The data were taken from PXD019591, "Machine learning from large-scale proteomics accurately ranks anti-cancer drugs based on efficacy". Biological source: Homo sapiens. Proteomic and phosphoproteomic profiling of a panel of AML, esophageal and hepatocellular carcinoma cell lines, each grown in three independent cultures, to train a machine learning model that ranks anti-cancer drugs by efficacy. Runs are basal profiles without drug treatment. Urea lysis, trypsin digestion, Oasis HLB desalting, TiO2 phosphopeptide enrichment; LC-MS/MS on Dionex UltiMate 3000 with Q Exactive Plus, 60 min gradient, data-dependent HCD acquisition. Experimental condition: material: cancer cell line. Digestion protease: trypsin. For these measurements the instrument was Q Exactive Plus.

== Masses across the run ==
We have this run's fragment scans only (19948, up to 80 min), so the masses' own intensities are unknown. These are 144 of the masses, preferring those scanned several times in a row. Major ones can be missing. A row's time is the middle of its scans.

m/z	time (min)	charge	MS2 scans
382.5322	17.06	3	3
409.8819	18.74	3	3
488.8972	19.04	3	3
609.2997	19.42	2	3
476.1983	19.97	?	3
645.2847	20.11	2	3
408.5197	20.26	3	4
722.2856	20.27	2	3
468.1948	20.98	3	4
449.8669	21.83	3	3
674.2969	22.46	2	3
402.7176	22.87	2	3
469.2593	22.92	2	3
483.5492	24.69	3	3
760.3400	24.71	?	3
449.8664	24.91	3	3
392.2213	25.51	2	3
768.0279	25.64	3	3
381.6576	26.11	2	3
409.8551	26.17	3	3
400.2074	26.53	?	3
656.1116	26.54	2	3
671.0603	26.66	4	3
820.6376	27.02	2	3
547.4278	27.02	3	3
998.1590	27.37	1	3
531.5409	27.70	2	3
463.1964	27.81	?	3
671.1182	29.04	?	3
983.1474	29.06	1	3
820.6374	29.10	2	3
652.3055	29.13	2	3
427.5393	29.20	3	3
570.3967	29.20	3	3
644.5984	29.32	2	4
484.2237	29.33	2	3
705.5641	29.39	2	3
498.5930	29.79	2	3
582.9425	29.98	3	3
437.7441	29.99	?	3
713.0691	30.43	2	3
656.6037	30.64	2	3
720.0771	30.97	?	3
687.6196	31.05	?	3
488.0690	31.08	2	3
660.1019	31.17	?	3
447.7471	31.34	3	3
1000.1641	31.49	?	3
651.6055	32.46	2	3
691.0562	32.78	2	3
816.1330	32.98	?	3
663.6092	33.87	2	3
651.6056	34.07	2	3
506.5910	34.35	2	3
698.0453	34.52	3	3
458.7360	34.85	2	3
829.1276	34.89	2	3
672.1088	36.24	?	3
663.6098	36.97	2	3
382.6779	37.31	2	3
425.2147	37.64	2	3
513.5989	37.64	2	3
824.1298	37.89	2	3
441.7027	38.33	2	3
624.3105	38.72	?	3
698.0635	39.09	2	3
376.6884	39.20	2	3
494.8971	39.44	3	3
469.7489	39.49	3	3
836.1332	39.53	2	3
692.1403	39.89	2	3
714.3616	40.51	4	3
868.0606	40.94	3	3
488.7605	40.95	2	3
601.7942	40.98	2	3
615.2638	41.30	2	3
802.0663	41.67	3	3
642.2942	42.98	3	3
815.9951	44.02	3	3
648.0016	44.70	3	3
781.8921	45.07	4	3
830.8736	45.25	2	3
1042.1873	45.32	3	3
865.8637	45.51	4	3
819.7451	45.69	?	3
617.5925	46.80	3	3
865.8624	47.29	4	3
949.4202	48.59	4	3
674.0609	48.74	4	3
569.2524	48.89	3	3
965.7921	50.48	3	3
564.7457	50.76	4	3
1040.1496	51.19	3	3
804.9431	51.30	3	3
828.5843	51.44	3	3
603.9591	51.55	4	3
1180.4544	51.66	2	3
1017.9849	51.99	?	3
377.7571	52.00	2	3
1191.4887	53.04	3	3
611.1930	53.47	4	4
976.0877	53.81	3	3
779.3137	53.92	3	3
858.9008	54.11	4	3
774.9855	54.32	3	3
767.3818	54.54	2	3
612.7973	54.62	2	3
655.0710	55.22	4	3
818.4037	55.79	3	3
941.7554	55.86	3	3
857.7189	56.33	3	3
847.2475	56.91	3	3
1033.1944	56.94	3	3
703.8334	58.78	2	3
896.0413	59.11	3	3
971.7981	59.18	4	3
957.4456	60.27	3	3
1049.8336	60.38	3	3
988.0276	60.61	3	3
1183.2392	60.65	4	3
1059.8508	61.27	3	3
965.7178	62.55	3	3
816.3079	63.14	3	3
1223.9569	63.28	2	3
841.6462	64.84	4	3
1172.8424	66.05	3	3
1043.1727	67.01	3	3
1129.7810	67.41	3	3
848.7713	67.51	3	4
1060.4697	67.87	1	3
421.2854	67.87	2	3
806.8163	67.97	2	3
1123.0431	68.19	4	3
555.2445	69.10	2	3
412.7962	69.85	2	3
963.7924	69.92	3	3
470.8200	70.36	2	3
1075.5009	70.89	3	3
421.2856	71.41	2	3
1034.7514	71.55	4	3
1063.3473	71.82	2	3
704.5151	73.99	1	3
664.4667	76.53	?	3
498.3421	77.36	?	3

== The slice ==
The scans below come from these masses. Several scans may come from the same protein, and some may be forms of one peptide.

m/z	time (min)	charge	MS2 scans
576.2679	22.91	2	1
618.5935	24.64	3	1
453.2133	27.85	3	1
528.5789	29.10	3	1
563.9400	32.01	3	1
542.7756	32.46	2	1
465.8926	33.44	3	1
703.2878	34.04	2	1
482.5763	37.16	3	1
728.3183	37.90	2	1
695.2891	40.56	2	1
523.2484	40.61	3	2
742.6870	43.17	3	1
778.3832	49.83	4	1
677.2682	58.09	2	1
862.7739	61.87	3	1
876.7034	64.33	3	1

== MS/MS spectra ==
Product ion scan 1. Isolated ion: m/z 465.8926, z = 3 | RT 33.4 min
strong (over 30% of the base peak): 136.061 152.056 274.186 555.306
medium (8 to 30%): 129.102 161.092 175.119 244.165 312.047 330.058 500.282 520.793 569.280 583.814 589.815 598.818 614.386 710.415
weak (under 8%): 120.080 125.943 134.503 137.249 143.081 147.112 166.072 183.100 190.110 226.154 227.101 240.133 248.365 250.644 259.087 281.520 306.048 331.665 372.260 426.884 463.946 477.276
Fragment assignments: 161.09 = a(2); 175.12 = y(1); 250.64 = y(4)²⁺; 274.19 = y(2); 477.28 = y(8)²⁺; 500.28 = y(4); 520.79 = y(9)²⁺; 555.31 = y(10)-H3PO4²⁺; 598.82 = y(11)-H3PO4²⁺; 710.42 = y(6)
Putative peptide: TSS[Phospho]SSRPLPEVR, 0.95
From: SH3 and PX domain-containing protein 2B (SH3PXD2B, A1X283)

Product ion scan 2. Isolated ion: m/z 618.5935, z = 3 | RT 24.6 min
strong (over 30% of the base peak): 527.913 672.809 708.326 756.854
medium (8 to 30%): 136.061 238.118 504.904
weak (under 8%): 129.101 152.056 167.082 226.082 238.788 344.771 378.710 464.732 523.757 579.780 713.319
Fragment assignments: no assignments
Putative peptide: no reliable match

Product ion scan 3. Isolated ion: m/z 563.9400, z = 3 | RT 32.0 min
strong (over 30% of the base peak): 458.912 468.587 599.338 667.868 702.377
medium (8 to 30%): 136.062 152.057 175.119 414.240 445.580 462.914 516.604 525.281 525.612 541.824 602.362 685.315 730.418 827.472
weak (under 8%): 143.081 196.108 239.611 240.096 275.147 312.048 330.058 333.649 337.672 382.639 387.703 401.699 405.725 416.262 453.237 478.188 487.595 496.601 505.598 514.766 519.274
Fragment assignments: 175.12 = y(1); 333.65 = b(6)-H3PO4²⁺; 382.64 = b(6)²⁺; 405.73 = y(7)-NH3²⁺; 414.24 = y(7)²⁺; 416.26 = y(3); 445.58 = y(11)³⁺; 541.82 = y(9)²⁺; 599.34 = y(10)²⁺; 602.36 = y(5); 667.87 = y(11)²⁺; 702.38 = y(12)-H3PO4²⁺; 730.42 = y(6); 827.47 = y(7)
Putative peptide: STS[Phospho]HDRVPQSVQIR, 0.80; else S[Phospho]TSHDRVPQSVQIR, 0.15
The site of the modification is ambiguous.
From: Rho GTPase-activating protein 21 (ARHGAP21, Q5T5U3)

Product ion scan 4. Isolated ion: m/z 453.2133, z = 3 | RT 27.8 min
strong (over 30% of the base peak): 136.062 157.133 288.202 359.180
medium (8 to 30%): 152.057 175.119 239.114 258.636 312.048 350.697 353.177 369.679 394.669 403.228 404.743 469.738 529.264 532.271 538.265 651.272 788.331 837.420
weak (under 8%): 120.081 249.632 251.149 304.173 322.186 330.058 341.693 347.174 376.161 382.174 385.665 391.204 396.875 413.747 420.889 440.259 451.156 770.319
Fragment assignments: 157.13 = a(2); 175.12 = y(1); 239.11 = internal-HT; 251.15 = internal-LH; 288.20 = y(2); 304.17 = b(3)-H2O; 322.19 = b(3); 369.68 = y(6)-H3PO4²⁺; 403.23 = y(3); 469.74 = y(8)-H3PO4²⁺; 532.27 = y(4); 538.27 = y(9)-H3PO4²⁺; 837.42 = y(7)-H3PO4
Putative peptide: ALHTVS[Phospho]HEDIR, 0.98
From: Liprin-alpha-1 (PPFIA1, Q13136)

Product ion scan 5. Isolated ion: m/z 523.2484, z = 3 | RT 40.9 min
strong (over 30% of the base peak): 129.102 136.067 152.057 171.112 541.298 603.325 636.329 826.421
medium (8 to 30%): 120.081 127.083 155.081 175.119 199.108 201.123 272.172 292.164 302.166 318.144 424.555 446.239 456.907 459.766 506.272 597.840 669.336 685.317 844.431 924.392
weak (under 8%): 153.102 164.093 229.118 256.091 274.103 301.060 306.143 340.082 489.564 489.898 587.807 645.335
Fragment assignments: 120.08 = immonium F; 155.08 = internal-PG; 171.11 = a(2); 175.12 = y(1); 199.11 = b(2); 292.16 = internal-YK; 302.17 = y(5)²⁺; 318.14 = internal-PGY; 446.24 = internal-PGYK; 489.56 = y(13)³⁺; 489.90 = y(13)³⁺+i; 506.27 = y(4); 587.81 = y(11)-H3PO4²⁺; 603.33 = y(5); 636.33 = y(12)-H3PO4²⁺; 685.32 = y(12)²⁺; 826.42 = y(8)-H3PO4; 924.39 = y(8)
Putative peptide: TPPGYKPGS[Phospho]PPSFR, 0.90
From: Atrophin-1 (ATN1, P54259)

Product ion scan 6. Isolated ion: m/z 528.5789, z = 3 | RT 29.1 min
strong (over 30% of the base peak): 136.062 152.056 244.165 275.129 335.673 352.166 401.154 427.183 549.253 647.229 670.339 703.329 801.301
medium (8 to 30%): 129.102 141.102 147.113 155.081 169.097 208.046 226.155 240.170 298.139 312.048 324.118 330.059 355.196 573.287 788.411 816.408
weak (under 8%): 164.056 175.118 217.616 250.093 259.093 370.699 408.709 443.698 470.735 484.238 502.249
Fragment assignments: 129.10 = y(1)-H2O; 141.10 = internal-PA-CO; 147.11 = y(1); 155.08 = internal-PG; 169.10 = internal-PA; 217.62 = b(4)-H3PO4²⁺; 226.16 = y(2)-H2O; 244.17 = y(2); 259.09 = internal-EE; 275.13 = b(5)-H3PO4²⁺; 298.14 = internal-PAE; 324.12 = b(5)²⁺; 335.67 = y(6)²⁺; 352.17 = b(7)-H3PO4²⁺; 355.20 = y(3)-H2O; 401.15 = b(7)²⁺; 408.71 = b(8)-H3PO4²⁺; 427.18 = internal-PAEE; 484.24 = y(4)-H2O; 502.25 = y(4); 549.25 = b(5)-H3PO4; 573.29 = y(5); 647.23 = b(5); 670.34 = y(6); 703.33 = b(7)-H3PO4; 801.30 = b(7); 816.41 = b(8)-H3PO4
Putative peptide: HRAS[Phospho]DPGLPAEEPK, 0.99
From: Multifunctional protein CAD (CAD, P27708)

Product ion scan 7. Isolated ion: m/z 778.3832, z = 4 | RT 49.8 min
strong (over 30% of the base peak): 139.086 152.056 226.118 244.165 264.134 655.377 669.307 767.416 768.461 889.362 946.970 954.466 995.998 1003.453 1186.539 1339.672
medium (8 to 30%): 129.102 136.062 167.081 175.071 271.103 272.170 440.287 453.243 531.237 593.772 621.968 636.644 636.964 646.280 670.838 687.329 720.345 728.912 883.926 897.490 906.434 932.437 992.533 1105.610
Fragment assignments: 272.17 = y(2); 453.24 = internal-PQGAV; 636.96 = y(17)³⁺; 669.31 = y(18)³⁺; 767.42 = b(7); 954.47 = y(18)-H3PO4²⁺; 992.53 = b(9); 1003.45 = y(18)²⁺; 1105.61 = b(10)
Putative peptide: KWPQGAVPQLPPS[Phospho]APATSEMTTTPERPR, 0.30; else KWPQGAVPQLPPSAPATSEMTTT[Phospho]PERPR, 0.10; else KWPQGAVPQLPPSAPATS[Phospho]EMTTTPERPR, 0.10; else KWPQGAVPQLPPSAPAT[Phospho]SEMTTTPERPR, 0.05
The site of the modification is ambiguous.
From: Multifunctional protein CAD (CAD, P27708), if the peptide is right

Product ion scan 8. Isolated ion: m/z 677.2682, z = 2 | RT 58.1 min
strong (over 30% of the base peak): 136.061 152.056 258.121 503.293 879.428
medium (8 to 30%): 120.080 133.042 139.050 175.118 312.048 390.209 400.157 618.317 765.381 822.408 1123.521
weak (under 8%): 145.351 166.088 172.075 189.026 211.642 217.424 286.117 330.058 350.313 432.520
Fragment assignments: 120.08 = immonium F; 133.04 = a(1); 175.12 = y(1); 390.21 = y(3); 503.29 = y(4); 618.32 = y(5); 765.38 = y(6); 822.41 = y(7); 879.43 = y(8)
Putative peptide: C[Carbamidomethyl]S[Phospho]FGGFDLTNR, 0.99
From: SAM and SH3 domain-containing protein 1 (SASH1, O94885)

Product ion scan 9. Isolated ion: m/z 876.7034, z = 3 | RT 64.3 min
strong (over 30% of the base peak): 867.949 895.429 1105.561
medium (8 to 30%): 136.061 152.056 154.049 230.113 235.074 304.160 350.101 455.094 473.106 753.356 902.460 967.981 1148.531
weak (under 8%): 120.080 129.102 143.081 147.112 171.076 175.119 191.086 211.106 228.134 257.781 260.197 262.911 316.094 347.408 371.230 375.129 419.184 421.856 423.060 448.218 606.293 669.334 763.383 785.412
Fragment assignments: 120.08 = immonium F; 129.10 = y(1)-H2O; 147.11 = y(1); 171.08 = b(2)-CH4SO; 235.07 = b(2); 260.20 = y(2); 350.10 = b(3); 371.23 = y(3)-H2O; 606.29 = y(5); 753.36 = y(6); 867.95 = y(14)²⁺; 902.46 = y(15)-H3PO4²⁺; 967.98 = y(16)-H3PO4²⁺; 1148.53 = y(19)-H3PO4²⁺
Putative peptide: SM[Oxidation]DMDMS[Phospho]PLRPQNYLFGC[Carbamidomethyl]ELK, 0.90
From: Nucleophosmin (NPM1, P06748)

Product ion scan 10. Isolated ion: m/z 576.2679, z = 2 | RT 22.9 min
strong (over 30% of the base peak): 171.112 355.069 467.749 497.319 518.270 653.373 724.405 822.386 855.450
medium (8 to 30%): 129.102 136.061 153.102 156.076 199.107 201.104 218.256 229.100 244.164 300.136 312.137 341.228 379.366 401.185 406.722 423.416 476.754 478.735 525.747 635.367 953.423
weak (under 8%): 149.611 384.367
Fragment assignments: 129.10 = y(1)-H2O; 171.11 = a(2); 199.11 = b(2); 201.10 = internal-PM-CO; 229.10 = internal-PM; 244.16 = y(2); 300.14 = internal-PMA; 312.14 = b(3)-H2O; 401.19 = b(4); 476.75 = y(9)-H3PO4²⁺; 497.32 = y(4); 525.75 = y(9)²⁺; 653.37 = y(6)-H3PO4; 724.41 = y(7)-H3PO4; 822.39 = y(7); 855.45 = y(8)-H3PO4; 953.42 = y(8)
Putative peptide: TPMASS[Phospho]PRPK, 0.98
From: Heterochromatin protein 1-binding protein 3 (HP1BP3, Q5SSJ5)

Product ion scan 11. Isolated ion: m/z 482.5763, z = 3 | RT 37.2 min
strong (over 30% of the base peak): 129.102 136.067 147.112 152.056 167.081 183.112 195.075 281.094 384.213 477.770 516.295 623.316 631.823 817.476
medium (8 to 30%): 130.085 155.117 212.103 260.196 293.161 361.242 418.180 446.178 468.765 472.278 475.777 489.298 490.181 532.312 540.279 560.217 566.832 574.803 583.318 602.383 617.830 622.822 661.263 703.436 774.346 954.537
Fragment assignments: 129.10 = y(1)-H2O; 130.09 = y(1)-NH3; 147.11 = y(1); 183.11 = b(2)-H3PO4; 260.20 = y(2); 281.09 = b(2); 361.24 = y(3); 468.77 = y(8)-H2O²⁺; 472.28 = y(4)-NH3; 477.77 = y(8)²⁺; 489.30 = y(4); 574.80 = y(10)-NH3²⁺; 583.32 = y(10)²⁺; 602.38 = y(5); 617.83 = y(11)-H3PO4²⁺; 703.44 = y(6); 817.48 = y(7); 954.54 = y(8)
Putative peptide: LS[Phospho]PNHNTLQTLK, 0.99
From: E3 ubiquitin-protein ligase MYCBP2 (MYCBP2, O75592)

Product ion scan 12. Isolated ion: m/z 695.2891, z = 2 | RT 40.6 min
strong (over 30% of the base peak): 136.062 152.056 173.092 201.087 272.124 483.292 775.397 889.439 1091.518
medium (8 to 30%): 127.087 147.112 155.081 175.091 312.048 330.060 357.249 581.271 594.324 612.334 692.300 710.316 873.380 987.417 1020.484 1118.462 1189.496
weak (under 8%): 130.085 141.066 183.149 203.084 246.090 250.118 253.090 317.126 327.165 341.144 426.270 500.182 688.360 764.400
Fragment assignments: 130.09 = y(1)-NH3; 147.11 = y(1); 173.09 = a(2); 175.09 = internal-AM-CO; 201.09 = b(2); 203.08 = internal-AM; 246.09 = internal-MN; 272.12 = b(3); 317.13 = internal-AMN; 357.25 = y(3); 426.27 = y(4)-H3PO4; 483.29 = y(5)-H3PO4; 500.18 = b(5)-NH3; 581.27 = y(5); 612.33 = y(6)-H3PO4; 692.30 = y(6)-H2O; 710.32 = y(6); 775.40 = y(7)-H3PO4; 873.38 = y(7); 889.44 = y(8)-H3PO4; 987.42 = y(8); 1020.48 = y(9)-H3PO4; 1091.52 = y(10)-H3PO4; 1118.46 = y(9); 1189.50 = y(10)
Putative peptide: AEAMNYEGS[Phospho]PIK, 0.99
From: Nucleophosmin (NPM1, P06748)

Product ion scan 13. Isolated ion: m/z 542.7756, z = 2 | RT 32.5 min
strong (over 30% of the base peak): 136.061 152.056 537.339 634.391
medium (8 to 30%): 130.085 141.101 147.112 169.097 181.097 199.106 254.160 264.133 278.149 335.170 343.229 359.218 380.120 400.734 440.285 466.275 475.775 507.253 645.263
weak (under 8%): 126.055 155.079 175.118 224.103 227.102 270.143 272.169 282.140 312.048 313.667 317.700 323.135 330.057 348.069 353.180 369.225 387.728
Fragment assignments: 130.09 = y(1)-NH3; 141.10 = a(2); 147.11 = y(1); 169.10 = b(2); 181.10 = internal-PT-H2O; 199.11 = internal-PT; 270.14 = b(3); 317.70 = y(6)²⁺; 343.23 = y(3); 353.18 = b(4)-H3PO4; 359.22 = y(7)-H3PO4²⁺; 380.12 = internal-PTT[Phospho]; 440.29 = y(4); 507.25 = y(9)²⁺; 537.34 = y(5); 634.39 = y(6); 645.26 = b(6)
Putative peptide: APTT[Phospho]PPPPVK, 0.98
From: NCK-interacting protein with SH3 domain (NCKIPSD, Q9NZQ3)

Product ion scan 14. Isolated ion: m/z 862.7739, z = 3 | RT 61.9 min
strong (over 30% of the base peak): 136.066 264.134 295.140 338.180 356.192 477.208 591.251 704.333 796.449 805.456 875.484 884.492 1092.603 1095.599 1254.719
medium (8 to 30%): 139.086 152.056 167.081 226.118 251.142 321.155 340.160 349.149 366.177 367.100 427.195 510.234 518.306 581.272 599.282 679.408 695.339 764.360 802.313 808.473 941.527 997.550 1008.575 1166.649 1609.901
Fragment assignments: 226.12 = internal-PQ; 338.18 = y(3)-H2O; 340.16 = internal-PQN; 356.19 = y(3); 366.18 = b(4)-H3PO4; 367.10 = b(3); 518.31 = internal-PGLLH; 679.41 = y(6); 796.45 = y(15)-H2O²⁺; 802.31 = b(7)-NH3; 805.46 = y(15)²⁺; 875.48 = y(17)-H2O²⁺; 884.49 = y(17)²⁺; 1092.60 = y(10); 1609.90 = y(15)
Putative peptide: QAS[Phospho]PQNLGTPGLLHPQTSPLLHSL, 0.90
From: Multifunctional protein CAD (CAD, P27708)

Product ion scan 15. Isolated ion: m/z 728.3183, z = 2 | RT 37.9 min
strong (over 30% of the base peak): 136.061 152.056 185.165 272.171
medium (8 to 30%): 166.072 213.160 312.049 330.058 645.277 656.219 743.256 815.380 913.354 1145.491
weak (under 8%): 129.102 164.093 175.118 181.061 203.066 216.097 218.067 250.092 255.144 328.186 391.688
Fragment assignments: 175.12 = y(1); 185.17 = a(2); 203.07 = internal-DS; 213.16 = b(2); 216.10 = internal-SQ; 255.14 = y(2)-NH3; 272.17 = y(2); 328.19 = b(3); 645.28 = y(6)-H3PO4; 656.22 = y(5); 743.26 = y(6); 815.38 = y(8)-H3PO4; 913.35 = y(8); 1145.49 = y(11)-H3PO4
Putative peptide: LVDSQGLSGC[Carbamidomethyl]S[Phospho]PR, 0.99
From: SAM and SH3 domain-containing protein 1 (SASH1, O94885)

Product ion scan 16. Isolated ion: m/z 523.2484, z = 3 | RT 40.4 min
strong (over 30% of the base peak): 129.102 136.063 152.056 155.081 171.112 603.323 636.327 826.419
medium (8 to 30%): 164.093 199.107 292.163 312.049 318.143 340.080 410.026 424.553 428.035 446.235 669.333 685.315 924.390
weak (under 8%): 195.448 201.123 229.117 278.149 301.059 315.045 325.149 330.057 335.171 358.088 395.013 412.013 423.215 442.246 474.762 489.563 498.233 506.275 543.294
Same precursor as scan 5. The peaks in common include that scan's b(2), y(4), y(5), y(8), y(12)²⁺ and y(13)³⁺.
Fragment assignments: 155.08 = internal-PG; 171.11 = a(2); 199.11 = b(2); 278.15 = b(3)-H2O; 292.16 = internal-YK; 318.14 = internal-PGY; 335.17 = b(4)-H2O; 446.24 = internal-PGYK; 489.56 = y(13)³⁺; 498.23 = b(5)-H2O; 506.28 = y(4); 543.29 = internal-PPGYK; 603.32 = y(5); 636.33 = y(12)-H3PO4²⁺; 685.32 = y(12)²⁺; 826.42 = y(8)-H3PO4; 924.39 = y(8)
Putative peptide: TPPGYKPGS[Phospho]PPSFR, 0.85
From: Atrophin-1 (ATN1, P54259)

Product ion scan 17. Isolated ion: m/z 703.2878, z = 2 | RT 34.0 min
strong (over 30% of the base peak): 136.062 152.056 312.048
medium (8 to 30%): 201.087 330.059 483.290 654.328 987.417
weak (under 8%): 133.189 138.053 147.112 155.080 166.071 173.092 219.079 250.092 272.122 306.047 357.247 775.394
Relative to scan 12, the neutral mass is about 16.00 Da heavier. The peaks in common include scan 12's b(2), b(3), y(1), y(3) and y(8).
Fragment assignments: 147.11 = y(1); 173.09 = a(2); 201.09 = b(2); 272.12 = b(3); 357.25 = y(3); 483.29 = y(5)-H3PO4; 775.39 = y(7)-H3PO4; 987.42 = y(8)
Putative peptide: AEAM[Oxidation]NYEGS[Phospho]PIK, 0.85
From: Nucleophosmin (NPM1, P06748)

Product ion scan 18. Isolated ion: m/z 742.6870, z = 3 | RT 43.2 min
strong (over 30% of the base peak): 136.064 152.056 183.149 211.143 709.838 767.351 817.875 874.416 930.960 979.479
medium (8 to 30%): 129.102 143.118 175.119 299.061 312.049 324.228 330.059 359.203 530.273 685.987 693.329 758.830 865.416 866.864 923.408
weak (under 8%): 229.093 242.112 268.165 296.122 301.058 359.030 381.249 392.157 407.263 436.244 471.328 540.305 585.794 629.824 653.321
Fragment assignments: 143.12 = a(2); 175.12 = y(1); 183.15 = internal-LP-CO; 211.14 = internal-LP; 268.17 = b(3); 324.23 = internal-LPL; 359.20 = y(3); 381.25 = b(4); 530.27 = y(10)-H3PO4²⁺; 540.31 = internal-PLLTD; 629.82 = y(12)-H3PO4²⁺; 685.99 = y(18)³⁺; 709.84 = y(13)-H3PO4²⁺; 758.83 = y(13)²⁺; 767.35 = y(14)-H3PO4²⁺; 817.88 = y(15)-H3PO4²⁺; 866.86 = y(15)²⁺; 874.42 = y(16)-H3PO4²⁺; 923.41 = y(16)²⁺; 930.96 = y(17)-H3PO4²⁺; 979.48 = y(18)-H3PO4²⁺
Putative peptide: GLPLLTDC[Carbamidomethyl]AQPSRPHGS[Phospho]PSR, 0.85; else GLPLLTDC[Carbamidomethyl]AQPS[Phospho]RPHGSPSR, 0.15
The site of the modification is ambiguous.
From: RNA polymerase II elongation factor ELL (ELL, P55199)

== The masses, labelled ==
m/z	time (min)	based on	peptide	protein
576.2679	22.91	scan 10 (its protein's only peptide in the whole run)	TPMASS[Phospho]PRPK	HP1BP3 (rests on one peptide)
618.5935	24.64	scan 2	no label	-
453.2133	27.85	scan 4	ALHTVS[Phospho]HEDIR	PPFIA1
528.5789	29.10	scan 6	HRAS[Phospho]DPGLPAEEPK	CAD
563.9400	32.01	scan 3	STS[Phospho]HDRVPQSVQIR (site uncertain)	ARHGAP21
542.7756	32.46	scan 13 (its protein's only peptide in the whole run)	APTT[Phospho]PPPPVK	NCKIPSD (rests on one peptide)
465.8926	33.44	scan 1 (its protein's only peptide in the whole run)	TSS[Phospho]SSRPLPEVR	SH3PXD2B (rests on one peptide)
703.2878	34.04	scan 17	AEAM[Oxidation]NYEGS[Phospho]PIK	NPM1
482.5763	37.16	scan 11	LS[Phospho]PNHNTLQTLK	MYCBP2
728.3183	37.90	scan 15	LVDSQGLSGC[Carbamidomethyl]S[Phospho]PR	SASH1
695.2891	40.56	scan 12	AEAMNYEGS[Phospho]PIK	NPM1
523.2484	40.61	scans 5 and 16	TPPGYKPGS[Phospho]PPSFR	ATN1
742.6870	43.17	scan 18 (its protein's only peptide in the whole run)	GLPLLTDC[Carbamidomethyl]AQPSRPHGS[Phospho]PSR (site uncertain)	ELL (rests on one peptide)
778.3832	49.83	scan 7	KWPQGAVPQLPPS[Phospho]APATSEMTTTPERPR (only a guess)	CAD, if the peptide is right
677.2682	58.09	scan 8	C[Carbamidomethyl]S[Phospho]FGGFDLTNR	SASH1
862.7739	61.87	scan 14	QAS[Phospho]PQNLGTPGLLHPQTSPLLHSL	CAD
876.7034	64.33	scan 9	SM[Oxidation]DMDMS[Phospho]PLRPQNYLFGC[Carbamidomethyl]ELK	NPM1

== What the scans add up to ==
- Scans 6 and 14: 2 peptides of Multifunctional protein CAD (CAD, P27708). These scans cover residues 1856-1869 and 1898-1921 of its 2225 residues. Scan 7 may belong here too.
- Scans 8 and 15: 2 peptides of SAM and SH3 domain-containing protein 1 (SASH1, O94885). These scans cover residues 406-416 and 711-723 of its 1247 residues.
- Scans 9, 12 and 17: 2 peptides of Nucleophosmin (NPM1, P06748). These scans cover residues 4-24 and 62-73 of its 294 residues.